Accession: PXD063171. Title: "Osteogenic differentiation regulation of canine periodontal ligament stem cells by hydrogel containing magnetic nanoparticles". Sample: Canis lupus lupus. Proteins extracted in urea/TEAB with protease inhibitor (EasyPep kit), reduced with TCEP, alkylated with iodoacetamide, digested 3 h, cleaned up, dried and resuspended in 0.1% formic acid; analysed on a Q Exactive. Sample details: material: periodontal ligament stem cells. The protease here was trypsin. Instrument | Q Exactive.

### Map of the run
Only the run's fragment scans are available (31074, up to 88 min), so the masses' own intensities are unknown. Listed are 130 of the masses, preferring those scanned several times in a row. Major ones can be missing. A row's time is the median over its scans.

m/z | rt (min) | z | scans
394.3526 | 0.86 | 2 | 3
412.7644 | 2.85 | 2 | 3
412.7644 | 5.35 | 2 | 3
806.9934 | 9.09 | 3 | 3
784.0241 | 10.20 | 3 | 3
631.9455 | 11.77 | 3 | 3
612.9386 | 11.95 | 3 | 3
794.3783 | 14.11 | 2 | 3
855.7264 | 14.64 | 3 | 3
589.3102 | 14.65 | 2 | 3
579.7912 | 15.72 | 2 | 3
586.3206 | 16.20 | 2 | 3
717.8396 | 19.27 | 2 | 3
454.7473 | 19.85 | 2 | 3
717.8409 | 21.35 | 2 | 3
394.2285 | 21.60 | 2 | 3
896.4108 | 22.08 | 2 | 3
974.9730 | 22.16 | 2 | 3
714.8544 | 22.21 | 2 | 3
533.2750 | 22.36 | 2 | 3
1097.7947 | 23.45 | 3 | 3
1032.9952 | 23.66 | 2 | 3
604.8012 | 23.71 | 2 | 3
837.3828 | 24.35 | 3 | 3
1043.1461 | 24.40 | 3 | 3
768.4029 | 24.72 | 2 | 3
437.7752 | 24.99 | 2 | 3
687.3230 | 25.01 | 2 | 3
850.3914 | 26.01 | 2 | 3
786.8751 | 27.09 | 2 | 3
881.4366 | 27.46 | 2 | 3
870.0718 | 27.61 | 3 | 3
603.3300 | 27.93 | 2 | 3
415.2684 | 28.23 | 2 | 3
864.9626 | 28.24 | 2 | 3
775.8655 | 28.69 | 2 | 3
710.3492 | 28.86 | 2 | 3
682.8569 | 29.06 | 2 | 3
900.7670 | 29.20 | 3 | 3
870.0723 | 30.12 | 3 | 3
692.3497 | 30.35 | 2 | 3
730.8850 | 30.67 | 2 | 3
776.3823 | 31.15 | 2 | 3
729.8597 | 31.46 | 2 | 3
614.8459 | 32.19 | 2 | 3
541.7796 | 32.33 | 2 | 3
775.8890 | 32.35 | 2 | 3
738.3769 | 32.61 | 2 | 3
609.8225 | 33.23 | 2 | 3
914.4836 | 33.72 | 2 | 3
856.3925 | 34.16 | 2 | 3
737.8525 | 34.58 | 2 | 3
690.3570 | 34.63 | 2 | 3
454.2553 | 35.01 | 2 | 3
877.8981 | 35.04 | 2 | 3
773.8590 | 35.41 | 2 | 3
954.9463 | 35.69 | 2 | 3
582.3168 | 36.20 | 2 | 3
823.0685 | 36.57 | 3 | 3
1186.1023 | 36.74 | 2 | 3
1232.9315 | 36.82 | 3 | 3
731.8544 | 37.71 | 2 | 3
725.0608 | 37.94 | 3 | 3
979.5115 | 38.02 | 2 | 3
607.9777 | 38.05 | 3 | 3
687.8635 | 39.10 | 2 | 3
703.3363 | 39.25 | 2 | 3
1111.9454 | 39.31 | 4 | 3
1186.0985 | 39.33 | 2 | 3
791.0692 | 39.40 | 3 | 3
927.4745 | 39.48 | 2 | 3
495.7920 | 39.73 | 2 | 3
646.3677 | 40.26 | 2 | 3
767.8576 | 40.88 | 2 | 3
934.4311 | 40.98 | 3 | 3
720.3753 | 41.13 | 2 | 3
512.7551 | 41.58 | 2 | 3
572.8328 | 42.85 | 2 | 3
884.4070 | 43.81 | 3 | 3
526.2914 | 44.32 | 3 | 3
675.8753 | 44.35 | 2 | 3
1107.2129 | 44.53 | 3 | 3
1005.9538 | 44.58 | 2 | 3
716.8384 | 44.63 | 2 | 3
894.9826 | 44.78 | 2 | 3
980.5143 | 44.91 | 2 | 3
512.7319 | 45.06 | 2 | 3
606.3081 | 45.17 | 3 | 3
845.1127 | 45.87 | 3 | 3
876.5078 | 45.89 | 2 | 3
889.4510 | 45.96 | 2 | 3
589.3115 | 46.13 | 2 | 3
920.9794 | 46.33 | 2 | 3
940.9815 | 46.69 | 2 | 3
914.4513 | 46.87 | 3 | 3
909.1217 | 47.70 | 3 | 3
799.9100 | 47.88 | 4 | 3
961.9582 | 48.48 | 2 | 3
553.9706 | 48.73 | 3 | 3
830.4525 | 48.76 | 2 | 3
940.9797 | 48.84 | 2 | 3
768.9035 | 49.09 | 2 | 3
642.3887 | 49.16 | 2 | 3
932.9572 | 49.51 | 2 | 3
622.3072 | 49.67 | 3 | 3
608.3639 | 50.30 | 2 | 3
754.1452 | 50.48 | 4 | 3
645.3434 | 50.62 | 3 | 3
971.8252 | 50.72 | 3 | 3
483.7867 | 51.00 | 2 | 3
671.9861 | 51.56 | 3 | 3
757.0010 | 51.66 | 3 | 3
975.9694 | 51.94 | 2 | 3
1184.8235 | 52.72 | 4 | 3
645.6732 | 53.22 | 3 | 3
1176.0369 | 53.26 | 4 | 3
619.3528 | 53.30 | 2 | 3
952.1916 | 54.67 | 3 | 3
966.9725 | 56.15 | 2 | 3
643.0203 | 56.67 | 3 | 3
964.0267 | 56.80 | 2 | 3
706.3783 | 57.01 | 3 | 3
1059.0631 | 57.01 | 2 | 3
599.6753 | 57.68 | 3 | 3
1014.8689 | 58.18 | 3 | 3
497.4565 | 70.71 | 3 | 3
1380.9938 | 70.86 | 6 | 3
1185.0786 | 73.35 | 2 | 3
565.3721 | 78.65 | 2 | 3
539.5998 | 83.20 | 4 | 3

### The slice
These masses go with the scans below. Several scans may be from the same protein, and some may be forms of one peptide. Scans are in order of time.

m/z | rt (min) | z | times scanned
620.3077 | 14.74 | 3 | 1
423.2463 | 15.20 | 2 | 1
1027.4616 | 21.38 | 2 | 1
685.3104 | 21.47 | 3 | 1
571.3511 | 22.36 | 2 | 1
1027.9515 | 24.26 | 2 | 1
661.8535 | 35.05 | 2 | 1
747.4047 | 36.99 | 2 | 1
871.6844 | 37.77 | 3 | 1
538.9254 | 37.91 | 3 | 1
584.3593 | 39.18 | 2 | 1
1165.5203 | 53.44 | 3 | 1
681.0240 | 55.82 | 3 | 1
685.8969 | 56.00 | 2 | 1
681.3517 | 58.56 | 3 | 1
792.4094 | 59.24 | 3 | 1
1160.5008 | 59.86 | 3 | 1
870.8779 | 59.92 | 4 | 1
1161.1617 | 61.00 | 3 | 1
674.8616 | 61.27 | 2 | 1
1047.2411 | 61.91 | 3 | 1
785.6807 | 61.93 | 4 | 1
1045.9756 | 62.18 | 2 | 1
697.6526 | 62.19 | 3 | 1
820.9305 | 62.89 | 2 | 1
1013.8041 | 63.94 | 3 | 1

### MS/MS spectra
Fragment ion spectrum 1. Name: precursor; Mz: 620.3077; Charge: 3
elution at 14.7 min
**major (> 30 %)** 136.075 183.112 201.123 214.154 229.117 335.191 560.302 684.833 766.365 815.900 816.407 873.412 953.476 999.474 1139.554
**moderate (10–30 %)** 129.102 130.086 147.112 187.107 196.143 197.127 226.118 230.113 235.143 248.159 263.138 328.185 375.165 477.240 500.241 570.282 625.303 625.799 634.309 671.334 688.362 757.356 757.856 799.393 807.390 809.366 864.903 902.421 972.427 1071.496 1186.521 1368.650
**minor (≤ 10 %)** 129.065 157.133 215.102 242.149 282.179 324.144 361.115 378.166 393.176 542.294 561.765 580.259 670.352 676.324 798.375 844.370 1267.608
Suggested sequence: LDVYTQWHQQPQSTK (99%)
Peaks accounted for:
m/z 129.102: y1-H2O+
m/z 130.086: y1-NH3+
m/z 136.075: imm Y
m/z 147.112: y1+
m/z 187.107: int DV-CO
m/z 201.123: a2+
m/z 215.102: int DV
m/z 226.118: int QP
m/z 229.117: b2+
m/z 230.113: int TQ
m/z 235.143: int VY-CO
m/z 248.159: y2+
m/z 263.138: int VY
m/z 324.144: int WH
m/z 328.185: b3+
m/z 335.191: y3+
m/z 375.165: int YTQ-H2O
m/z 378.166: int DVY
m/z 393.176: int YTQ
m/z 477.240: y8++
m/z 542.294: y5-H2O+
m/z 560.302: y5+
m/z 561.765: y9-NH3++
m/z 570.282: y9++
m/z 580.259: int QWHQ
m/z 625.303: y10-H2O++
m/z 625.799: y10-NH3++
m/z 634.309: y10++
m/z 670.352: y6-H2O+
m/z 671.334: y6-NH3+
m/z 676.324: y11-NH3++
m/z 684.833: y11++
m/z 688.362: y6+
m/z 757.356: y12-H2O++
m/z 757.856: y12-NH3++
m/z 766.365: y12++
m/z 799.393: y7-NH3+
m/z 807.390: y13-NH3++
m/z 815.900: y13++
m/z 816.407: y13++ iso1
m/z 864.903: y14-NH3++
m/z 873.412: y14++
m/z 953.476: y8+
m/z 1139.554: y9+
m/z 1267.608: y10+
m/z 1368.650: y11+

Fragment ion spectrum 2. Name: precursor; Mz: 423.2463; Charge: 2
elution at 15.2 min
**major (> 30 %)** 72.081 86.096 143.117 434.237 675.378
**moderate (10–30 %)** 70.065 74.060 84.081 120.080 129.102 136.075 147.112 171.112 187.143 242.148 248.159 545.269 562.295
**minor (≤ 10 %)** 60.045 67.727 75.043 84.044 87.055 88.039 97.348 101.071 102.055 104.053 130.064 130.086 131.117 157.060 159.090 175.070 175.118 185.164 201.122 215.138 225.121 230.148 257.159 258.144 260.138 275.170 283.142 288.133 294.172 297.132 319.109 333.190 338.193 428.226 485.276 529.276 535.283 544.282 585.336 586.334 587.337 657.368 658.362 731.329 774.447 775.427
Suggested sequence: AVLQWTK (99%)
Peaks accounted for:
m/z 72.081: imm V
m/z 74.060: imm T
m/z 84.044: imm Q-NH3
m/z 84.081: imm K-NH3
m/z 86.096: imm L/I
m/z 101.071: imm Q
m/z 129.102: y1-H2O+
m/z 130.086: y1-NH3+
m/z 143.117: a2+
m/z 147.112: y1+
m/z 159.090: imm W
m/z 171.112: b2+
m/z 230.148: y2-H2O+
m/z 242.148: int LQ
m/z 248.159: y2+
m/z 260.138: int WT-CO
m/z 288.133: int WT
m/z 338.193: y5++
m/z 428.226: int LQW
m/z 434.237: y3+
m/z 529.276: int LQWT
m/z 544.282: y4-H2O+
m/z 545.269: y4-NH3+
m/z 562.295: y4+
m/z 657.368: y5-H2O+
m/z 675.378: y5+
m/z 774.447: y6+

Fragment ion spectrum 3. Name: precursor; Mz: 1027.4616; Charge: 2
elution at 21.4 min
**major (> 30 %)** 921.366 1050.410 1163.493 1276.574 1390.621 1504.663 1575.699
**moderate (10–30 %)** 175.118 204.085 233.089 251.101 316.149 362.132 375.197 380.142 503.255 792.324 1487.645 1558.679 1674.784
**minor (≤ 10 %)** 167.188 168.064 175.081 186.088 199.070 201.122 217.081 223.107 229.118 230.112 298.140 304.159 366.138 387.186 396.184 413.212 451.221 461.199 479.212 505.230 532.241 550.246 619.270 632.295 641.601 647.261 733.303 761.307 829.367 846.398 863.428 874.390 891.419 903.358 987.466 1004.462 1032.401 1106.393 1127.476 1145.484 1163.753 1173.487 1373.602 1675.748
Suggested sequence: YSEVANNLIEEC(cam)EQAER (99%)
Peaks accounted for:
m/z 175.118: y1+
m/z 186.088: int AN
m/z 199.070: int SE-H2O
m/z 201.122: int EV-CO
m/z 217.081: int SE
m/z 223.107: a2+
m/z 229.118: int EV
m/z 233.089: b2-H2O+
m/z 251.101: b2+
m/z 298.140: int SEV-H2O
m/z 304.159: y2+
m/z 316.149: int SEV
m/z 362.132: b3-H2O+
m/z 375.197: y3+
m/z 380.142: b3+
m/z 387.186: int SEVA
m/z 413.212: int ANNL
m/z 461.199: b4-H2O+
m/z 479.212: b4+
m/z 503.255: y4+
m/z 532.241: b5-H2O+
m/z 550.246: b5+
m/z 632.295: y5+
m/z 647.261: b6-NH3+
m/z 761.307: b7-NH3+
m/z 792.324: y6+
m/z 829.367: y14-NH3++
m/z 874.390: b8-NH3+
m/z 891.419: b8+
m/z 903.358: y7-H2O+
m/z 921.366: y7+
m/z 987.466: b9-NH3+
m/z 1032.401: y8-H2O+
m/z 1050.410: y8+
m/z 1145.484: y9-H2O+
m/z 1163.493: y9+
m/z 1276.574: y10+
m/z 1373.602: y11-NH3+
m/z 1390.621: y11+
m/z 1487.645: y12-NH3+
m/z 1504.663: y12+
m/z 1558.679: y13-NH3+
m/z 1575.699: y13+

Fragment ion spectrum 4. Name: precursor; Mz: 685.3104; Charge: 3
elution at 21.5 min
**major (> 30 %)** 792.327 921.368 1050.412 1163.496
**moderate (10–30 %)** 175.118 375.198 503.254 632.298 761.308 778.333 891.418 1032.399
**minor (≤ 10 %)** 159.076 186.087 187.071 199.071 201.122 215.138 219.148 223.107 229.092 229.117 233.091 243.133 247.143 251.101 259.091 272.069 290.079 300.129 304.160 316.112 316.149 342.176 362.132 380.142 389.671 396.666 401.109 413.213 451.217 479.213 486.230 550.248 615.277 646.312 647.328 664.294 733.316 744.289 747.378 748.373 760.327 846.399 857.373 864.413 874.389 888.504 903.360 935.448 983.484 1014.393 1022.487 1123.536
The same neutral mass as scan 3, at another charge and at about the same time. Shared peaks include that scan's y2+, y3+, y4+, y5+, y6+, y7+, y8+ and y9+.
Suggested sequence: YSEVANNLIEEC(cam)EQAER (99%)
Peaks accounted for:
m/z 175.118: y1+
m/z 186.087: int AN
m/z 201.122: int EV-CO
m/z 215.138: int IE-CO
m/z 223.107: a2+
m/z 229.092: int NN
m/z 229.117: int EV
m/z 233.091: b2-H2O+
m/z 243.133: int IE
m/z 251.101: b2+
m/z 259.091: int EE
m/z 272.069: int EC(cam)-H2O
m/z 290.079: int EC(cam)
m/z 300.129: int ANN
m/z 304.160: y2+
m/z 316.149: int SEV
m/z 342.176: int NNL
m/z 362.132: b3-H2O+
m/z 375.198: y3+
m/z 380.142: b3+
m/z 396.666: y6++
m/z 413.213: int ANNL
m/z 451.217: a4+
m/z 479.213: b4+
m/z 486.230: y4-NH3+
m/z 503.254: y4+
m/z 550.248: b5+
m/z 632.298: y5+
m/z 664.294: b6+
m/z 760.327: b7-H2O+
m/z 761.308: b7-NH3+
m/z 778.333: b7+
m/z 792.327: y6+
m/z 874.389: b8-NH3+
m/z 891.418: b8+
m/z 903.360: y7-H2O+
m/z 921.368: y7+
m/z 1032.399: y8-H2O+
m/z 1050.412: y8+
m/z 1163.496: y9+

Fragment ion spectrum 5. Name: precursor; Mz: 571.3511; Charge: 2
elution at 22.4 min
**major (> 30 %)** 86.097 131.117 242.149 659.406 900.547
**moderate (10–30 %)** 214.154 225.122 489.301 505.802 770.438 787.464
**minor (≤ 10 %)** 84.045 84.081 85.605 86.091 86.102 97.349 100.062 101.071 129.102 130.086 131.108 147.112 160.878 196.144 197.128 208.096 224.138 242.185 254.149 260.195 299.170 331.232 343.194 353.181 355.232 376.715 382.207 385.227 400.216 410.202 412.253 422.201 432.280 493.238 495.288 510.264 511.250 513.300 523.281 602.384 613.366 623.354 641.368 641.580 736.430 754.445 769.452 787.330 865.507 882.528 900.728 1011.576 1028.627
Suggested sequence: LQIQGLGTALK (99%)
Peaks accounted for:
m/z 84.045: imm Q-NH3
m/z 84.081: imm K-NH3
m/z 86.097: imm L/I
m/z 101.071: imm Q
m/z 129.102: y1-H2O+
m/z 130.086: y1-NH3+
m/z 147.112: y1+
m/z 214.154: a2+
m/z 224.138: b2-H2O+
m/z 225.122: b2-NH3+
m/z 242.149: b2+
m/z 242.185: y2-H2O+
m/z 260.195: y2+
m/z 299.170: int IQG
m/z 331.232: y3+
m/z 343.194: int LGTA
m/z 355.232: b3+
m/z 385.227: y8-H2O++
m/z 412.253: int IQGL
m/z 432.280: y4+
m/z 489.301: y5+
m/z 505.802: y10-H2O++
m/z 523.281: b5-NH3+
m/z 602.384: y6+
m/z 659.406: y7+
m/z 769.452: y8-H2O+
m/z 770.438: y8-NH3+
m/z 787.464: y8+
m/z 900.547: y9+
m/z 1011.576: y10-NH3+

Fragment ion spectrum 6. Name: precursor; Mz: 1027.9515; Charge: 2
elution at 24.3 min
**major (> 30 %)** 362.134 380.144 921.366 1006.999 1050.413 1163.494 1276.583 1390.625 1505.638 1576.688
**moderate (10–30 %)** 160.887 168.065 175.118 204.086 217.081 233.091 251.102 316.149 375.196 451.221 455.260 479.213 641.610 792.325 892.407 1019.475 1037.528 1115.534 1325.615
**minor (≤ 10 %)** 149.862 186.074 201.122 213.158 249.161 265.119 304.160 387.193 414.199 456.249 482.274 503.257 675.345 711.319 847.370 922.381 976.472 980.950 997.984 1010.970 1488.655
Compared with scan 4, this peptide measures about 0.98 Da heavier. The peaks in common include that scan's y1+, y2+, y3+, y4+, y6+, y7+, y8+ and y9+. Moved by the same mass: that scan's b8+ to 892.407.
Suggested sequence: YSEVAN(deam)NLIEEC(cam)EQAER (95%)
Peaks accounted for:
m/z 175.118: y1+
m/z 217.081: int SE
m/z 233.091: b2-H2O+
m/z 251.102: b2+
m/z 304.160: y2+
m/z 316.149: int SEV
m/z 362.134: b3-H2O+
m/z 375.196: y3+
m/z 380.144: b3+
m/z 414.199: int AN(deam)NL
m/z 451.221: a4+
m/z 479.213: b4+
m/z 503.257: y4+
m/z 792.325: y6+
m/z 892.407: b8+
m/z 921.366: y7+
m/z 1050.413: y8+
m/z 1163.494: y9+
m/z 1276.583: y10+
m/z 1390.625: y11+
m/z 1505.638: y12+
m/z 1576.688: y13+

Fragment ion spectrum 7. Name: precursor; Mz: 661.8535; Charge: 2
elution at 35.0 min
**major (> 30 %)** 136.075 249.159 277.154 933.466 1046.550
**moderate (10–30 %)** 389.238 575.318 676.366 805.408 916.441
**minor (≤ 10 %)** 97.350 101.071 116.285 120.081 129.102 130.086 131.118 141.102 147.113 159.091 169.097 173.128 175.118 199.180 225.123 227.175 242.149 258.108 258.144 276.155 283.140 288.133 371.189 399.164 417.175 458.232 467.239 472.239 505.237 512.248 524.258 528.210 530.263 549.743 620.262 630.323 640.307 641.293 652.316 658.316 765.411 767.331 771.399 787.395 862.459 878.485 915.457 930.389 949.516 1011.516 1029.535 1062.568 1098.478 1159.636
Suggested sequence: YLLQETWLEK (99%)
Peaks accounted for:
m/z 101.071: imm Q
m/z 129.102: y1-H2O+
m/z 130.086: y1-NH3+
m/z 136.075: imm Y
m/z 147.113: y1+
m/z 159.091: imm W
m/z 199.180: int LL-CO
m/z 227.175: int LL
m/z 242.149: int LQ
m/z 249.159: a2+
m/z 258.108: int QE
m/z 258.144: y2-H2O+
m/z 276.155: y2+
m/z 277.154: b2+
m/z 288.133: int TW
m/z 371.189: int LQE
m/z 389.238: y3+
m/z 399.164: int ETW-H2O
m/z 417.175: int ETW
m/z 458.232: y7-H2O++
m/z 467.239: y7++
m/z 472.239: int LQET
m/z 530.263: int ETWL
m/z 575.318: y4+
m/z 676.366: y5+
m/z 787.395: y6-H2O+
m/z 805.408: y6+
m/z 915.457: y7-H2O+
m/z 933.466: y7+
m/z 1029.535: b8-H2O+
m/z 1046.550: y8+
m/z 1159.636: y9+

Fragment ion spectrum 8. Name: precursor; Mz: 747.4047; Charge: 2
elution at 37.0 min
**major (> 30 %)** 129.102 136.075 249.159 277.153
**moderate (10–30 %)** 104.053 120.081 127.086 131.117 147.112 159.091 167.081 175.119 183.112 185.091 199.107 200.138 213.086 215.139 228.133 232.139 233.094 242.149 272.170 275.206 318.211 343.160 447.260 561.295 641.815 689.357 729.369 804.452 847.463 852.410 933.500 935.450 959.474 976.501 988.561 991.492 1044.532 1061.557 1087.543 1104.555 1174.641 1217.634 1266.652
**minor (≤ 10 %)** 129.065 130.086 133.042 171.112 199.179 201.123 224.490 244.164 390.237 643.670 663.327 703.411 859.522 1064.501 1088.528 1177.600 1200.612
Against scan 7, this peptide measures about 171.10 Da heavier. The peaks in common include that scan's b2+ and y1+. Moved by the same mass: scan 7's y2+ to 447.260 (y3+ here), y5+ to 847.463 (y6+ here), y6+ to 976.501 (y7+ here), y7+ to 1104.555 (y8+ here), y8+ to 1217.634 (y9+ here).
Suggested sequence: YLLQETWLEK(carb)K (85%)
Peaks accounted for:
m/z 129.102: y1-H2O+
m/z 130.086: y1-NH3+
m/z 136.075: imm Y
m/z 147.112: y1+
m/z 159.091: imm W
m/z 249.159: a2+
m/z 277.153: b2+
m/z 318.211: y2+
m/z 390.237: b3+
m/z 447.260: y3+
m/z 847.463: y6+
m/z 959.474: y7-NH3+
m/z 976.501: y7+
m/z 1087.543: y8-NH3+
m/z 1104.555: y8+
m/z 1200.612: y9-NH3+
m/z 1217.634: y9+

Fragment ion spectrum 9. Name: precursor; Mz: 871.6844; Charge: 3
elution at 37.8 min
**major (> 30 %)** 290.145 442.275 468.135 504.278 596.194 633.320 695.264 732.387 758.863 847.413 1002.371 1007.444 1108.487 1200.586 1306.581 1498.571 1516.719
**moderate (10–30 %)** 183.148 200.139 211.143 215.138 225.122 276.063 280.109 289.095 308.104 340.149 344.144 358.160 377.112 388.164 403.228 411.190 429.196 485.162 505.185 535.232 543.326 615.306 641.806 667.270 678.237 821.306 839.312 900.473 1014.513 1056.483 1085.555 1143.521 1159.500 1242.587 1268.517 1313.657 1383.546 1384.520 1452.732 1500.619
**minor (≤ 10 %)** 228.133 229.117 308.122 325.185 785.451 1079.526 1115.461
Suggested sequence: C(cam)FC(cam)QVSGYLDDC(cam)TC(cam)DVETIDR (99%)
Peaks accounted for:
m/z 200.139: int QV-CO
m/z 215.138: int TI
m/z 228.133: int QV
m/z 229.117: int LD
m/z 276.063: int DC(cam)
m/z 280.109: a2+
m/z 289.095: int C(cam)Q
m/z 290.145: y2+
m/z 308.104: b2+
m/z 308.122: int SGY
m/z 344.144: int LDD
m/z 377.112: int DC(cam)T
m/z 388.164: int C(cam)QV
m/z 403.228: y3+
m/z 468.135: b3+
m/z 504.278: y4+
m/z 535.232: int FC(cam)QV
m/z 596.194: b4+
m/z 615.306: y5-H2O+
m/z 633.320: y5+
m/z 667.270: a5+
m/z 678.237: b5-NH3+
m/z 695.264: b5+
m/z 732.387: y6+
m/z 821.306: b7-H2O+
m/z 839.312: b7+
m/z 847.413: y7+
m/z 1002.371: b8+
m/z 1007.444: y8+
m/z 1108.487: y9+
m/z 1115.461: b9+
m/z 1268.517: y10+
m/z 1383.546: y11+
m/z 1498.571: y12+

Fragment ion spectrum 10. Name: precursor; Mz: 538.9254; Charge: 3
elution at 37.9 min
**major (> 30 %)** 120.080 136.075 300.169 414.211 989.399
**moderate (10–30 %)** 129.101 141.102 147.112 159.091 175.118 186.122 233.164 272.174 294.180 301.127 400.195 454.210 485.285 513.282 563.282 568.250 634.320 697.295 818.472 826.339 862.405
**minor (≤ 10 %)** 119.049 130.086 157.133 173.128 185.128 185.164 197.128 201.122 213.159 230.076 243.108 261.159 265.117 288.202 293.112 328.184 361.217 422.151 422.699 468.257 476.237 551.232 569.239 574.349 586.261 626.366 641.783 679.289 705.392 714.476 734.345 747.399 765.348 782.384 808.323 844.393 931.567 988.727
Suggested sequence: IWNVIYEENC(cam)FK (99%)
Peaks accounted for:
m/z 120.080: imm F
m/z 129.101: y1-H2O+
m/z 130.086: y1-NH3+
m/z 136.075: imm Y
m/z 147.112: y1+
m/z 159.091: imm W
m/z 185.164: int VI-CO
m/z 213.159: int VI
m/z 265.117: int YE-CO
m/z 272.174: a2+
m/z 293.112: int YE
m/z 294.180: y2+
m/z 300.169: b2+
m/z 301.127: int WN
m/z 400.195: int WNV
m/z 414.211: b3+
m/z 422.151: int YEE
m/z 454.210: y3+
m/z 485.285: a4+
m/z 513.282: b4+
m/z 551.232: y4-NH3+
m/z 568.250: y4+
m/z 626.366: b5+
m/z 679.289: y5-H2O+
m/z 697.295: y5+
m/z 808.323: y6-H2O+
m/z 826.339: y6+
m/z 989.399: y7+

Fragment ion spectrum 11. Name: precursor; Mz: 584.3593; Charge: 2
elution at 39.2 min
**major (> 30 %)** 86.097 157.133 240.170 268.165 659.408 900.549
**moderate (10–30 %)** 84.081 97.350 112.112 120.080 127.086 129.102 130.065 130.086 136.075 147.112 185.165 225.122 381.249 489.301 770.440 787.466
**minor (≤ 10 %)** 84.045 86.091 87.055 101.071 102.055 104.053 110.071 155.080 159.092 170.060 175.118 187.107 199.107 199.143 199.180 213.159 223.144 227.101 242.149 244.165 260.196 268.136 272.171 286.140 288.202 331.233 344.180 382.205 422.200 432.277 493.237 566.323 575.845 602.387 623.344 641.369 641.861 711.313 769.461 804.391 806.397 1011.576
Relative to scan 5, the neutral mass is about 26.02 Da heavier. Shared peaks include that scan's y2+, y3+, y4+, y5+, y6+, y7+, y8+ and y9+. Shifted by that mass: that scan's b2+ to 268.165, b3+ to 381.249.
Suggested sequence: (+26)-LQIQGLGTALK (90%)
Peaks accounted for:
m/z 84.045: imm Q-NH3
m/z 84.081: imm K-NH3
m/z 86.097: imm L/I
m/z 101.071: imm Q
m/z 112.112: a1+
m/z 129.102: y1-H2O+
m/z 130.086: y1-NH3+
m/z 147.112: y1+
m/z 240.170: a2+
m/z 242.149: int QI
m/z 260.196: y2+
m/z 268.165: b2+
m/z 331.233: y3+
m/z 381.249: b3+
m/z 432.277: y4+
m/z 489.301: y5+
m/z 566.323: b5+
m/z 575.845: precursor-NH3++
m/z 602.387: y6+
m/z 659.408: y7+
m/z 769.461: y8-H2O+
m/z 770.440: y8-NH3+
m/z 787.466: y8+
m/z 900.549: y9+
m/z 1011.576: y10-NH3+

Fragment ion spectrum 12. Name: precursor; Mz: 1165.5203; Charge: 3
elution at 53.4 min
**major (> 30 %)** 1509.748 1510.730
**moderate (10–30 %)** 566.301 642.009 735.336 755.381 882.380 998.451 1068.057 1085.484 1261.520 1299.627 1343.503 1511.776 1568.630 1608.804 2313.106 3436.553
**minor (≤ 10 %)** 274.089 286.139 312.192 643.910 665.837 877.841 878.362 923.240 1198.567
Suggested sequence: FC(cam)ASGPYVGEDC(cam)PQWMVPITISTSEDPNHAK isolated at M+1 (85%)
Peaks accounted for:
m/z 286.139: int VGE
m/z 312.192: int PIT
m/z 566.301: y5+
m/z 755.381: y14++
m/z 882.380: b8+
m/z 998.451: y9+
m/z 1085.484: y10+
m/z 1198.567: y11+
m/z 1299.627: y12+
m/z 1343.503: b12+
m/z 1509.748: y14+
m/z 1608.804: y15+

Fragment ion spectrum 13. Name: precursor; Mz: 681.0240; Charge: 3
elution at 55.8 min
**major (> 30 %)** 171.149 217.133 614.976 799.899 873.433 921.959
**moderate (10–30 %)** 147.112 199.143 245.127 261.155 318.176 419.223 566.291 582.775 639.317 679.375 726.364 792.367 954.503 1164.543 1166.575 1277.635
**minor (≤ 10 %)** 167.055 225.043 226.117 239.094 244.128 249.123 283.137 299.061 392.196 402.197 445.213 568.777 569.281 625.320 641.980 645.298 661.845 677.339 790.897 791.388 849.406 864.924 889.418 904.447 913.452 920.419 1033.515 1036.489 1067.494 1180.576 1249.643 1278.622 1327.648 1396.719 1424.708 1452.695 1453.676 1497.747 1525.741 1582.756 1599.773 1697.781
Suggested sequence: VVPFFERPDFQLFTGNK (99%)
Peaks accounted for:
m/z 147.112: y1+
m/z 171.149: a2+
m/z 199.143: b2+
m/z 217.133: int PF-CO
m/z 244.128: y2-NH3+
m/z 245.127: int PF
m/z 249.123: int FT
m/z 261.155: y2+
m/z 318.176: y3+
m/z 392.196: int PFF
m/z 402.197: y4-NH3+
m/z 419.223: y4+
m/z 566.291: y5+
m/z 614.976: y15+++
m/z 661.845: y11++
m/z 677.339: int PFFER
m/z 679.375: y6+
m/z 726.364: y12++
m/z 790.897: y13-H2O++
m/z 791.388: y13-NH3++
m/z 799.899: y13++
m/z 864.924: y14-NH3++
m/z 873.433: y14++
m/z 913.452: y15-NH3++
m/z 921.959: y15++
m/z 954.503: y8+
m/z 1166.575: y10+

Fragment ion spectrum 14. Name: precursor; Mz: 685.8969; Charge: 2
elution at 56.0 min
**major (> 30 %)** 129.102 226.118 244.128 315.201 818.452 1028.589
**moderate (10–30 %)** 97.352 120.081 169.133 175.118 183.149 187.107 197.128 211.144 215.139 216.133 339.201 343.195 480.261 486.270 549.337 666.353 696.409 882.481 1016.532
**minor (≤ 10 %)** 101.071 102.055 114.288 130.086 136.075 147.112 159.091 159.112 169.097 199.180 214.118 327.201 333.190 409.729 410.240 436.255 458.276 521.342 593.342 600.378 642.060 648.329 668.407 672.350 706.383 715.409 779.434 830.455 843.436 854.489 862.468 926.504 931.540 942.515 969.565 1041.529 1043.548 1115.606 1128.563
Suggested sequence: VSGVPLPQIFWK (99%)
Peaks accounted for:
m/z 101.071: imm Q
m/z 120.081: imm F
m/z 129.102: y1-H2O+
m/z 130.086: y1-NH3+
m/z 147.112: y1+
m/z 159.091: imm W
m/z 159.112: a2+
m/z 169.097: b2-H2O+
m/z 169.133: int VP-CO
m/z 183.149: int PL-CO
m/z 187.107: b2+
m/z 197.128: int VP
m/z 211.144: int PL
m/z 216.133: a3+
m/z 226.118: b3-H2O+
m/z 244.128: b3+
m/z 315.201: a4+
m/z 333.190: y2+
m/z 339.201: int LPQ
m/z 343.195: b4+
m/z 409.729: y6++
m/z 436.255: int PLPQ
m/z 480.261: y3+
m/z 486.270: int PQIF
m/z 549.337: int PLPQI
m/z 593.342: y4+
m/z 672.350: int PQIFW
m/z 696.409: int PLPQIF
m/z 818.452: y6+
m/z 931.540: y7+
m/z 1028.589: y8+

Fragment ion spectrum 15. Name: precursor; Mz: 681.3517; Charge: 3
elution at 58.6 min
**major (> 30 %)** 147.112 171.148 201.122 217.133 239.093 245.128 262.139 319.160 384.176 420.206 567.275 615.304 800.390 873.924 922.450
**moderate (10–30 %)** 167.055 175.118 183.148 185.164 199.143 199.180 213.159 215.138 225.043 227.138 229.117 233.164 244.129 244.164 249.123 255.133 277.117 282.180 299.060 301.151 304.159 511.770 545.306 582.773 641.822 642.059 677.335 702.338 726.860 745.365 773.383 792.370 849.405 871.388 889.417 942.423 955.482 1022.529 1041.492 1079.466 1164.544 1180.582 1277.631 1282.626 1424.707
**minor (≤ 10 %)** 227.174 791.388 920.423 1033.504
Compared with scan 13, this peptide measures about 0.98 Da heavier. Shared peaks include that scan's b2+ and y1+. Shifted by that mass: scan 13's y2+ to 262.139, y3+ to 319.160, y4+ to 420.206, y5+ to 567.275, y8+ to 955.482.
Suggested sequence: VVPFFERPDFQLFTGN(deam)K (99%)
Peaks accounted for:
m/z 147.112: y1+
m/z 171.148: a2+
m/z 199.143: b2+
m/z 244.129: y2-H2O+
m/z 262.139: y2+
m/z 301.151: y3-H2O+
m/z 319.160: y3+
m/z 420.206: y4+
m/z 567.275: y5+
m/z 615.304: y15+++
m/z 677.335: int PFFER
m/z 726.860: y12++
m/z 791.388: y7-NH3+
m/z 800.390: y13++
m/z 873.924: y14++
m/z 922.450: y15++
m/z 955.482: y8+

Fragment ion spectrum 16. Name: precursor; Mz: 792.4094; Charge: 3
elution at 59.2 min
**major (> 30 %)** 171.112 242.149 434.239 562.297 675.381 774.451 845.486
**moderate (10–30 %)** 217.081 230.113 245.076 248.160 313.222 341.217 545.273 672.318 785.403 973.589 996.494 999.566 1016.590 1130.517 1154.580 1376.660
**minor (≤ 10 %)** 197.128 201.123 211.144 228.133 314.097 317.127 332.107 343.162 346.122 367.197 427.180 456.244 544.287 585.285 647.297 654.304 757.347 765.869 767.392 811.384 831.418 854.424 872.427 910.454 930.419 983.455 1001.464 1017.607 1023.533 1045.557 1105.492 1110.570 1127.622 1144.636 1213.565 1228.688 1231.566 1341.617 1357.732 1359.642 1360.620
Compared with scan 2, the neutral mass is about 1529.73 Da heavier. Recurring here: that scan's y2+, y3+, y4+, y5+ and y6+.
Suggested sequence: LGAVDESLSEETQK(carb)AVLQWTK (90%)
Peaks accounted for:
m/z 171.112: b2+
m/z 201.123: int SL
m/z 217.081: int ES
m/z 228.133: int GAV
m/z 230.113: int TQ
m/z 242.149: b3+
m/z 245.076: int DE
m/z 248.160: y2+
m/z 313.222: a4+
m/z 314.097: int DES-H2O
m/z 332.107: int DES
m/z 341.217: b4+
m/z 343.162: int GAVD
m/z 346.122: int SEE
m/z 434.239: y3+
m/z 456.244: b5+
m/z 544.287: y4-H2O+
m/z 545.273: y4-NH3+
m/z 562.297: y4+
m/z 585.285: b6+
m/z 654.304: b7-H2O+
m/z 672.318: b7+
m/z 675.381: y5+
m/z 757.347: b14-NH3++
m/z 765.869: b14++
m/z 767.392: b8-H2O+
m/z 774.451: y6+
m/z 785.403: b8+
m/z 845.486: y7+
m/z 854.424: b9-H2O+
m/z 872.427: b9+
m/z 999.566: y8-NH3+
m/z 1016.590: y8+
m/z 1127.622: y9-NH3+
m/z 1130.517: b11+
m/z 1144.636: y9+
m/z 1213.565: b12-H2O+
m/z 1231.566: b12+
m/z 1341.617: b13-H2O+

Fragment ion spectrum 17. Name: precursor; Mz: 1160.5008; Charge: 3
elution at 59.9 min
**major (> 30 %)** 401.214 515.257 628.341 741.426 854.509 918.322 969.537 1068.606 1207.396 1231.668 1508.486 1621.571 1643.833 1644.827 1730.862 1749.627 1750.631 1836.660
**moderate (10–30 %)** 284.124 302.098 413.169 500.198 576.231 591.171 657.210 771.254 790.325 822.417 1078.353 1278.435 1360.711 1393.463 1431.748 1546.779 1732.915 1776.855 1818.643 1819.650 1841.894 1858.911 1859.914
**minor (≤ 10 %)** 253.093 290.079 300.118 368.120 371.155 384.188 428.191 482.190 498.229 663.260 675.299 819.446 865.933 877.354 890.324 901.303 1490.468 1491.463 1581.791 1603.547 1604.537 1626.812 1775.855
Suggested sequence: HDDSSDNFC(cam)EADDIQSPDAEYVDLLLNPER (99%)
Peaks accounted for:
m/z 253.093: b2+
m/z 284.124: int PDA
m/z 290.079: int C(cam)E
m/z 300.118: int SPD
m/z 302.098: int ADD
m/z 368.120: b3+
m/z 371.155: int SPDA
m/z 384.188: y3-NH3+
m/z 401.214: y3+
m/z 413.169: int PDAE
m/z 498.229: y4-NH3+
m/z 515.257: y4+
m/z 576.231: int PDAEY
m/z 628.341: y5+
m/z 657.210: b6+
m/z 675.299: int PDAEYV
m/z 741.426: y6+
m/z 771.254: b7+
m/z 822.417: y14++
m/z 854.509: y7+
m/z 865.933: y15++
m/z 890.324: a8+
m/z 901.303: b8-NH3+
m/z 918.322: b8+
m/z 969.537: y8+
m/z 1068.606: y9+
m/z 1078.353: b9+
m/z 1207.396: b10+
m/z 1231.668: y10+
m/z 1278.435: b11+
m/z 1360.711: y11+
m/z 1393.463: b12+
m/z 1431.748: y12+
m/z 1490.468: b13-H2O+
m/z 1491.463: b13-NH3+
m/z 1508.486: b13+
m/z 1546.779: y13+
m/z 1603.547: b14-H2O+
m/z 1604.537: b14-NH3+
m/z 1621.571: b14+
m/z 1626.812: y14-NH3+
m/z 1643.833: y14+
m/z 1644.827: y14+ iso1
m/z 1730.862: y15+
m/z 1749.627: b15+
m/z 1750.631: b15+ iso1
m/z 1818.643: b16-H2O+
m/z 1819.650: b16-NH3+
m/z 1836.660: b16+
m/z 1841.894: y16-NH3+
m/z 1858.911: y16+
m/z 1859.914: y16+ iso1

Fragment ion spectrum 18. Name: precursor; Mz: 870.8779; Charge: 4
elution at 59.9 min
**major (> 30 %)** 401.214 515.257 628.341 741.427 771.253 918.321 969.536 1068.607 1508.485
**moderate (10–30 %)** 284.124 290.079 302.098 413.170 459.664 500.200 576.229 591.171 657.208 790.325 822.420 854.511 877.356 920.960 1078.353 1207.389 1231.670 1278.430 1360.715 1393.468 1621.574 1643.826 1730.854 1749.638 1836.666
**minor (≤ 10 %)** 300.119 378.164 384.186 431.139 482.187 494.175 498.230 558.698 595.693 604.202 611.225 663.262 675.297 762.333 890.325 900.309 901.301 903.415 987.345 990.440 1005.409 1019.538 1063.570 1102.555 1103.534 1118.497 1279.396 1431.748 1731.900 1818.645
Suggested sequence: HDDSSDNFC(cam)EADDIQSPDAEYVDLLLNPER isolated at M+1 (99%)
Peaks accounted for:
m/z 284.124: int PDA
m/z 290.079: int C(cam)E
m/z 300.119: int SPD
m/z 302.098: int ADD
m/z 378.164: int YVD
m/z 384.186: y3-NH3+
m/z 401.214: y3+
m/z 413.170: int PDAE
m/z 431.139: int EADD
m/z 459.664: b8++
m/z 498.230: y4-NH3+
m/z 515.257: y4+
m/z 576.229: int PDAEY
m/z 595.693: b10-NH3++
m/z 604.202: b10++
m/z 628.341: y5+
m/z 657.208: b6+
m/z 675.297: int PDAEYV
m/z 741.427: y6+
m/z 771.253: b7+
m/z 822.420: y14++
m/z 854.511: y7+
m/z 890.325: a8+
m/z 900.309: b8-H2O+
m/z 901.301: b8-NH3+
m/z 918.321: b8+
m/z 920.960: y16-H2O++
m/z 969.536: y8+
m/z 1068.607: y9+
m/z 1078.353: b9+
m/z 1207.389: b10+
m/z 1231.670: y10+
m/z 1278.430: b11+
m/z 1360.715: y11+
m/z 1393.468: b12+
m/z 1431.748: y12+
m/z 1508.485: b13+
m/z 1621.574: b14+
m/z 1643.826: y14+
m/z 1730.854: y15+
m/z 1749.638: b15+
m/z 1818.645: b16-H2O+
m/z 1836.666: b16+

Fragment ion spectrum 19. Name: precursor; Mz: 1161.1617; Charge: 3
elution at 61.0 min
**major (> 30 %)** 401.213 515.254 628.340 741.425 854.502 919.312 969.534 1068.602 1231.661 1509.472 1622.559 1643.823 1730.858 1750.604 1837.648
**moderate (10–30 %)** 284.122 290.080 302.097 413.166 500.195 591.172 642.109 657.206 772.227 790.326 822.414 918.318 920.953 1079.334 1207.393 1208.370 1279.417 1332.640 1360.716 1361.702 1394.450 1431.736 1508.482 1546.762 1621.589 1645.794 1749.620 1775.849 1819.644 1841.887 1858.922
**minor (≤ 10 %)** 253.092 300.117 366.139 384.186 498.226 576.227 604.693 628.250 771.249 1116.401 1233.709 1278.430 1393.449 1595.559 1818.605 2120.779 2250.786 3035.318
Suggested sequence: HDDSSDN(deam)FC(cam)EADDIQSPDAEYVDLLLNPER isolated at M+1 (90%)
Peaks accounted for:
m/z 253.092: b2+
m/z 284.122: int PDA
m/z 290.080: int C(cam)E
m/z 300.117: int SPD
m/z 302.097: int ADD
m/z 384.186: y3-NH3+
m/z 401.213: y3+
m/z 413.166: int PDAE
m/z 498.226: y4-NH3+
m/z 515.254: y4+
m/z 576.227: int PDAEY
m/z 604.693: b10++
m/z 628.340: y5+
m/z 657.206: b6+
m/z 741.425: y6+
m/z 772.227: b7+
m/z 822.414: y14++
m/z 854.502: y7+
m/z 919.312: b8+
m/z 920.953: y16-H2O++
m/z 969.534: y8+
m/z 1068.602: y9+
m/z 1079.334: b9+
m/z 1116.401: b20-H2O++
m/z 1208.370: b10+
m/z 1231.661: y10+
m/z 1279.417: b11+
m/z 1360.716: y11+
m/z 1394.450: b12+
m/z 1431.736: y12+
m/z 1509.472: b13+
m/z 1546.762: y13+
m/z 1622.559: b14+
m/z 1643.823: y14+
m/z 1730.858: y15+
m/z 1750.604: b15+
m/z 1819.644: b16-H2O+
m/z 1837.648: b16+
m/z 1841.887: y16-NH3+
m/z 1858.922: y16+
m/z 2120.779: b19+

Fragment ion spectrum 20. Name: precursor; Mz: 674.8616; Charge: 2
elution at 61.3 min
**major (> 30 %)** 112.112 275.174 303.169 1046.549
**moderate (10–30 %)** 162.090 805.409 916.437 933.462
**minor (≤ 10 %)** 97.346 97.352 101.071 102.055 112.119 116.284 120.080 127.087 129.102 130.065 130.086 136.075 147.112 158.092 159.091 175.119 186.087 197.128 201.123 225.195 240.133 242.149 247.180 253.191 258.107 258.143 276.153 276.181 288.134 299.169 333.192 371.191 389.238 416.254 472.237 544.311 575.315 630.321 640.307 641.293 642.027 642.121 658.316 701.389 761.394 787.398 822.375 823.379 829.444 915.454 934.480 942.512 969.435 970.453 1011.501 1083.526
Compared with scan 7, the neutral mass is about 26.02 Da heavier. The peaks in common include that scan's y1+, y2+, y3+, y4+, y6+, y7+ and y8+. Shifted by that mass: that scan's b2+ to 303.169.
Suggested sequence: (+26)-YLLQETWLEK (85%)
Peaks accounted for:
m/z 101.071: imm Q
m/z 102.055: imm E
m/z 129.102: y1-H2O+
m/z 130.086: y1-NH3+
m/z 136.075: imm Y
m/z 147.112: y1+
m/z 159.091: imm W
m/z 162.090: a1+
m/z 242.149: int LQ
m/z 258.107: int QE
m/z 258.143: y2-H2O+
m/z 275.174: a2+
m/z 276.153: y2+
m/z 288.134: int TW
m/z 303.169: b2+
m/z 371.191: int LQE
m/z 389.238: y3+
m/z 416.254: b3+
m/z 472.237: int LQET
m/z 544.311: b4+
m/z 575.315: y4+
m/z 787.398: y6-H2O+
m/z 805.409: y6+
m/z 915.454: y7-H2O+
m/z 916.437: y7-NH3+
m/z 933.462: y7+
m/z 1046.549: y8+

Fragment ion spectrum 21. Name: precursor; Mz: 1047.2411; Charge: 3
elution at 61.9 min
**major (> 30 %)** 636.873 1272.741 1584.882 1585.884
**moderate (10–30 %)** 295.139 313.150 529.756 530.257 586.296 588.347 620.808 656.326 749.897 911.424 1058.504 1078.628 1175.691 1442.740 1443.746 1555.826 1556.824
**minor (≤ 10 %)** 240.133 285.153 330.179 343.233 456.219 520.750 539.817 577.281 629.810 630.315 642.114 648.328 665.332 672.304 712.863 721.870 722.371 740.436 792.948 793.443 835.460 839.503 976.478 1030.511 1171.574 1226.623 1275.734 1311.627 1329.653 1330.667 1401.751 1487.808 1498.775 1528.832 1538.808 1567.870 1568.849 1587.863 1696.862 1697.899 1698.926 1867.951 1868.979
Suggested sequence: FAHSQTPAAFLSALLPSQPPPAAVNALGLPR (90%)
Peaks accounted for:
m/z 240.133: int PAA
m/z 285.153: int AVN
m/z 295.139: int PSQ-H2O
m/z 313.150: int PSQ
m/z 456.219: b9++
m/z 520.750: b10-H2O++
m/z 529.756: b10++
m/z 530.257: b10++ iso1
m/z 539.817: y11++
m/z 586.296: b11++
m/z 588.347: y12++
m/z 620.808: b12-H2O++
m/z 629.810: b12++
m/z 636.873: y13++
m/z 656.326: b13-H2O++
m/z 665.332: b13++
m/z 672.304: b6+
m/z 712.863: b14-H2O++
m/z 721.870: b14++
m/z 722.371: b14++ iso1
m/z 740.436: y7+
m/z 792.948: y16++
m/z 793.443: y16++ iso1
m/z 839.503: y8+
m/z 911.424: b9+
m/z 1030.511: a10+
m/z 1058.504: b10+
m/z 1078.628: y11+
m/z 1171.574: b11+
m/z 1175.691: y12+
m/z 1272.741: y13+
m/z 1311.627: b13-H2O+
m/z 1329.653: b13+
m/z 1330.667: b13+ iso1
m/z 1442.740: b14+
m/z 1443.746: b14+ iso1
m/z 1487.808: y15+
m/z 1538.808: b15-NH3+
m/z 1555.826: b15+
m/z 1556.824: b15+ iso1
m/z 1567.870: y16-NH3+
m/z 1584.882: y16+
m/z 1585.884: y16+ iso1
m/z 1867.951: b18+

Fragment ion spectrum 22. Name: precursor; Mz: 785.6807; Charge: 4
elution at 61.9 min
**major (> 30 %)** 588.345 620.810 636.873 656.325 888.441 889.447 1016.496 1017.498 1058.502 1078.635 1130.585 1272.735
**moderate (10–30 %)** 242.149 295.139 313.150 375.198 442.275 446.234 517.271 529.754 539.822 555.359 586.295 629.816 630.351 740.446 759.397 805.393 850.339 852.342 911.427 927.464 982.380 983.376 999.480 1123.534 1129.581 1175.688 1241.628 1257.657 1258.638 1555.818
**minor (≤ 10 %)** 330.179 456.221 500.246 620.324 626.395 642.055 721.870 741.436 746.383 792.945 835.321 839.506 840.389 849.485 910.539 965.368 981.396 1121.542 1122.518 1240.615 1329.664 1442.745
Same neutral mass as scan 21, at another charge and at about the same time. Shared peaks include scan 21's y8+, y11+, y11++, y12+, y12++, y13+, y13++ and y16++.
Suggested sequence: FAHSQTPAAFLSALLPSQPPPAAVNALGLPR (99%)
Peaks accounted for:
m/z 242.149: int AAV
m/z 295.139: int PSQ-H2O
m/z 313.150: int PSQ
m/z 442.275: y4+
m/z 456.221: b9++
m/z 529.754: b10++
m/z 539.822: y11++
m/z 555.359: y5+
m/z 586.295: b11++
m/z 588.345: y12++
m/z 620.810: b12-H2O++
m/z 626.395: y6+
m/z 629.816: b12++
m/z 636.873: y13++
m/z 656.325: b13-H2O++
m/z 721.870: b14++
m/z 740.446: y7+
m/z 792.945: y16++
m/z 839.506: y8+
m/z 840.389: b8+
m/z 849.485: y17++
m/z 910.539: y9+
m/z 911.427: b9+
m/z 1058.502: b10+
m/z 1078.635: y11+
m/z 1175.688: y12+
m/z 1240.615: b12-H2O+
m/z 1257.657: b25++
m/z 1272.735: y13+
m/z 1329.664: b13+
m/z 1442.745: b14+
m/z 1555.818: b15+

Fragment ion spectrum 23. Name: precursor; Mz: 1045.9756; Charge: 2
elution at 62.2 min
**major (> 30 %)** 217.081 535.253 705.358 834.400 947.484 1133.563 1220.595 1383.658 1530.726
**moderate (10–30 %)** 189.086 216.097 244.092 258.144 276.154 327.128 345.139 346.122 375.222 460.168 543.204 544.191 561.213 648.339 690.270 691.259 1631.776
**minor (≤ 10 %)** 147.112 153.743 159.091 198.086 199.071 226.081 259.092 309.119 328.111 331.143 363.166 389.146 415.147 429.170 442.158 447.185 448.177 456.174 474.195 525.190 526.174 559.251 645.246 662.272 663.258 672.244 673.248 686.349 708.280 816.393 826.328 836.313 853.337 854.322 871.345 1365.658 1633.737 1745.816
Suggested sequence: SEENTFYSWLEGLC(cam)VEK (99%)
Peaks accounted for:
m/z 147.112: y1+
m/z 159.091: imm W
m/z 189.086: a2+
m/z 198.086: int NT-H2O
m/z 199.071: b2-H2O+
m/z 216.097: int NT
m/z 217.081: b2+
m/z 226.081: int EN-H2O
m/z 244.092: int EN
m/z 258.144: y2-H2O+
m/z 259.092: int EE
m/z 276.154: y2+
m/z 327.128: int ENT-H2O
m/z 328.111: b3-H2O+
m/z 331.143: int GLC(cam)
m/z 345.139: int ENT
m/z 346.122: b3+
m/z 363.166: int NTF
m/z 375.222: y3+
m/z 389.146: int C(cam)VE
m/z 442.158: b4-H2O+
m/z 460.168: b4+
m/z 535.253: y4+
m/z 543.204: b5-H2O+
m/z 544.191: b5-NH3+
m/z 561.213: b5+
m/z 648.339: y5+
m/z 690.270: b6-H2O+
m/z 691.259: b6-NH3+
m/z 705.358: y6+
m/z 708.280: b6+
m/z 816.393: y13++
m/z 834.400: y7+
m/z 853.337: b7-H2O+
m/z 854.322: b7-NH3+
m/z 871.345: b7+
m/z 947.484: y8+
m/z 1133.563: y9+
m/z 1220.595: y10+
m/z 1365.658: y11-H2O+
m/z 1383.658: y11+
m/z 1530.726: y12+
m/z 1631.776: y13+
m/z 1745.816: y14+

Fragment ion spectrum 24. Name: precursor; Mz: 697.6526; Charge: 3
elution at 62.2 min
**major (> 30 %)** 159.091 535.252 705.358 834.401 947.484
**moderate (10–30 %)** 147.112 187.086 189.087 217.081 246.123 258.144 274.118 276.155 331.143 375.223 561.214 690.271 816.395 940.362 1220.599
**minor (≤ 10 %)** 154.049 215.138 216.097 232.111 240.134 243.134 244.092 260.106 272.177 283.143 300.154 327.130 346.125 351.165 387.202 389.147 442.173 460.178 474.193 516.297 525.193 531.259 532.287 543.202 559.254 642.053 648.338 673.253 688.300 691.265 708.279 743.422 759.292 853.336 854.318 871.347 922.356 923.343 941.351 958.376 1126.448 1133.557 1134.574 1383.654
Same neutral mass as scan 23, in a different charge state and at about the same time. Recurring here: that scan's y5+, y6+, y7+, y8+, y9+, y10+, y11+ and y13++.
Suggested sequence: SEENTFYSWLEGLC(cam)VEK (99%)
Peaks accounted for:
m/z 147.112: y1+
m/z 159.091: imm W
m/z 189.087: a2+
m/z 215.138: int LE-CO
m/z 216.097: int NT
m/z 217.081: b2+
m/z 232.111: int C(cam)V-CO
m/z 243.134: int LE
m/z 244.092: int EN
m/z 246.123: int SW-CO
m/z 258.144: y2-H2O+
m/z 260.106: int C(cam)V
m/z 274.118: int SW
m/z 276.155: y2+
m/z 300.154: int LEG
m/z 331.143: int GLC(cam)
m/z 346.125: b3+
m/z 375.223: y3+
m/z 387.202: int SWL
m/z 389.147: int C(cam)VE
m/z 535.252: y4+
m/z 543.202: b5-H2O+
m/z 561.214: b5+
m/z 648.338: y5+
m/z 690.271: b6-H2O+
m/z 705.358: y6+
m/z 708.279: b6+
m/z 816.395: y13++
m/z 834.401: y7+
m/z 853.336: b7-H2O+
m/z 854.318: b7-NH3+
m/z 871.347: b7+
m/z 940.362: b8-H2O+
m/z 941.351: b8-NH3+
m/z 947.484: y8+
m/z 958.376: b8+
m/z 1126.448: b9-H2O+
m/z 1133.557: y9+
m/z 1220.599: y10+
m/z 1383.654: y11+

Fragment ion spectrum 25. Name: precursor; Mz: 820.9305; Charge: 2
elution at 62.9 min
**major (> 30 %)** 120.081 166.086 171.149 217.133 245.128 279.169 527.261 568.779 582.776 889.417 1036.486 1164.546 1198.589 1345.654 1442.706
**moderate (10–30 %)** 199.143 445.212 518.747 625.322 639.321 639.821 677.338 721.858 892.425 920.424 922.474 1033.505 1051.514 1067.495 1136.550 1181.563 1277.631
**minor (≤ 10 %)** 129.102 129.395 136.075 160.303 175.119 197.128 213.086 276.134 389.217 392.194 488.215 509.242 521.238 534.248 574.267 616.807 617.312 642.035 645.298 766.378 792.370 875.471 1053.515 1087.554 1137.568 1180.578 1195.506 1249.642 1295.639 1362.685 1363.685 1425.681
Relative to scan 13, this peptide measures about 400.20 Da lighter. Recurring here: scan 13's b2+. Moved by the same mass, divided by the ion's charge: scan 13's y5+ to 166.086 (y1+ here), y6+ to 279.169 (y2+ here), y10+ to 766.378 (y6+ here), y15++ to 721.858 (y11++ here).
Suggested sequence: VVPFFERPDFQLF (99%)
Peaks accounted for:
m/z 120.081: imm F
m/z 166.086: y1+
m/z 171.149: a2+
m/z 199.143: b2+
m/z 279.169: y2+
m/z 389.217: y3-H2O+
m/z 392.194: int PFF
m/z 488.215: int PDFQ
m/z 521.238: int PFFE
m/z 677.338: int PFFER
m/z 721.858: y11++
m/z 766.378: y6+
m/z 875.471: b7+
m/z 922.474: y7+
m/z 1033.505: y8-H2O+
m/z 1051.514: y8+
m/z 1087.554: b9+
m/z 1180.578: y9-H2O+
m/z 1181.563: y9-NH3+
m/z 1198.589: y9+
m/z 1345.654: y10+
m/z 1362.685: b11+
m/z 1363.685: b11+ iso1
m/z 1425.681: y11-NH3+
m/z 1442.706: y11+

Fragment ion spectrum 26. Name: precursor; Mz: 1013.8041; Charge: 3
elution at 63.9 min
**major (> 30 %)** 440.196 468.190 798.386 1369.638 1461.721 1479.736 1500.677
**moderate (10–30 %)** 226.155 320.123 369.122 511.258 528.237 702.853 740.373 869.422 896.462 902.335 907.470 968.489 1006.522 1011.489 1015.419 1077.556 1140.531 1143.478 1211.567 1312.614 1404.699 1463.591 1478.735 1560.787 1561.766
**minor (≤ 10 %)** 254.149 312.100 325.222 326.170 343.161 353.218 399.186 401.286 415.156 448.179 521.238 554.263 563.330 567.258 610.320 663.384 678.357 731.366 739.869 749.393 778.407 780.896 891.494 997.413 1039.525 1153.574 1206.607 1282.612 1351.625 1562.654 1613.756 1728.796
Suggested sequence: SPVDESGDDIQFGDVPVENAVAPFFEMK (90%)
Peaks accounted for:
m/z 320.123: int FGD
m/z 326.170: int PVE
m/z 343.161: int VEN
m/z 399.186: b4+
m/z 448.179: int QFGD
m/z 511.258: y9-H2O++
m/z 521.238: int PFFE
m/z 554.263: y4+
m/z 610.320: int PVENAV
m/z 739.869: y13++
m/z 740.373: y13++ iso1
m/z 780.896: y14-NH3++
m/z 798.386: y6+
m/z 869.422: y7+
m/z 902.335: b9+
m/z 968.489: y8+
m/z 997.413: b10-H2O+
m/z 1015.419: b10+
m/z 1039.525: y9+
m/z 1143.478: b11+
m/z 1153.574: y10+
m/z 1282.612: y11+
m/z 1478.735: y13+
m/z 1479.736: y13+ iso1
m/z 1560.787: y14-NH3+

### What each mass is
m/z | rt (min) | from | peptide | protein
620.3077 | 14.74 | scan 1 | LDVYTQWHQQPQSTK | PALLD
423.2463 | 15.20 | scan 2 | AVLQWTK | ERO1A
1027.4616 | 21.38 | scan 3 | YSEVANNLIEEC(cam)EQAER | ERO1A
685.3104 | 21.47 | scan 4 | YSEVANNLIEEC(cam)EQAER | ERO1A
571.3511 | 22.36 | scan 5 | LQIQGLGTALK | ERO1A
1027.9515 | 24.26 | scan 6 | YSEVAN(deam)NLIEEC(cam)EQAER | ERO1A
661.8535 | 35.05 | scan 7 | YLLQETWLEK | ERO1A
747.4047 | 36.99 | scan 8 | YLLQETWLEK(carb)K | ERO1A
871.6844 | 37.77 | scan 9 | C(cam)FC(cam)QVSGYLDDC(cam)TC(cam)DVETIDR | ERO1A
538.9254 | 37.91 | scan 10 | IWNVIYEENC(cam)FK | ERO1A
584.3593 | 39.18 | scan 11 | (+26)-LQIQGLGTALK | ERO1A
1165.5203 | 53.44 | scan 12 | FC(cam)ASGPYVGEDC(cam)PQWMVPITISTSEDPNHAK isolated at M+1 | NPEPPS
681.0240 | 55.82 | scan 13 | VVPFFERPDFQLFTGNK | ERO1A
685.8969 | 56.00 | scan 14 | VSGVPLPQIFWK | PALLD
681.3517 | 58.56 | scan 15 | VVPFFERPDFQLFTGN(deam)K | ERO1A
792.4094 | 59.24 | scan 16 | LGAVDESLSEETQK(carb)AVLQWTK | ERO1A
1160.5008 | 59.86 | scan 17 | HDDSSDNFC(cam)EADDIQSPDAEYVDLLLNPER | ERO1A
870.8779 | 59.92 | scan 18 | HDDSSDNFC(cam)EADDIQSPDAEYVDLLLNPER isolated at M+1 | ERO1A
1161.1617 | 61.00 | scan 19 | HDDSSDN(deam)FC(cam)EADDIQSPDAEYVDLLLNPER isolated at M+1 | ERO1A
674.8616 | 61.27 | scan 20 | (+26)-YLLQETWLEK | ERO1A
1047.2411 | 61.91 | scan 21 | FAHSQTPAAFLSALLPSQPPPAAVNALGLPR | PALLD
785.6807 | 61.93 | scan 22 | FAHSQTPAAFLSALLPSQPPPAAVNALGLPR | PALLD
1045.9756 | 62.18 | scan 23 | SEENTFYSWLEGLC(cam)VEK | ERO1A
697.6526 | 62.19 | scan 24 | SEENTFYSWLEGLC(cam)VEK | ERO1A
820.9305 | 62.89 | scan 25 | VVPFFERPDFQLF | ERO1A
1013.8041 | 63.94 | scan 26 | SPVDESGDDIQFGDVPVENAVAPFFEMK | PALLD

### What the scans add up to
- Scans 1, 14, 21, 22 and 26: 4 peptides of Palladin (PALLD, A0A8P0P0C2). These scans cover residues 829-859, 981-1008, 1259-1270 and 1325-1339 of its 1386 residues.
- Scans 2, 3, 4, 5, 6, 7, 8, 9, 10, 11, 13, 15, 16, 17, 18, 19, 20, 23, 24 and 25: 12 peptides of ERO1-like protein alpha (ERO1A, A0A8I3MR85). These scans cover residues 215-235, 300-367, 379-390, 408-424, 446-456, 498-514 and 583-593 of its 648 residues.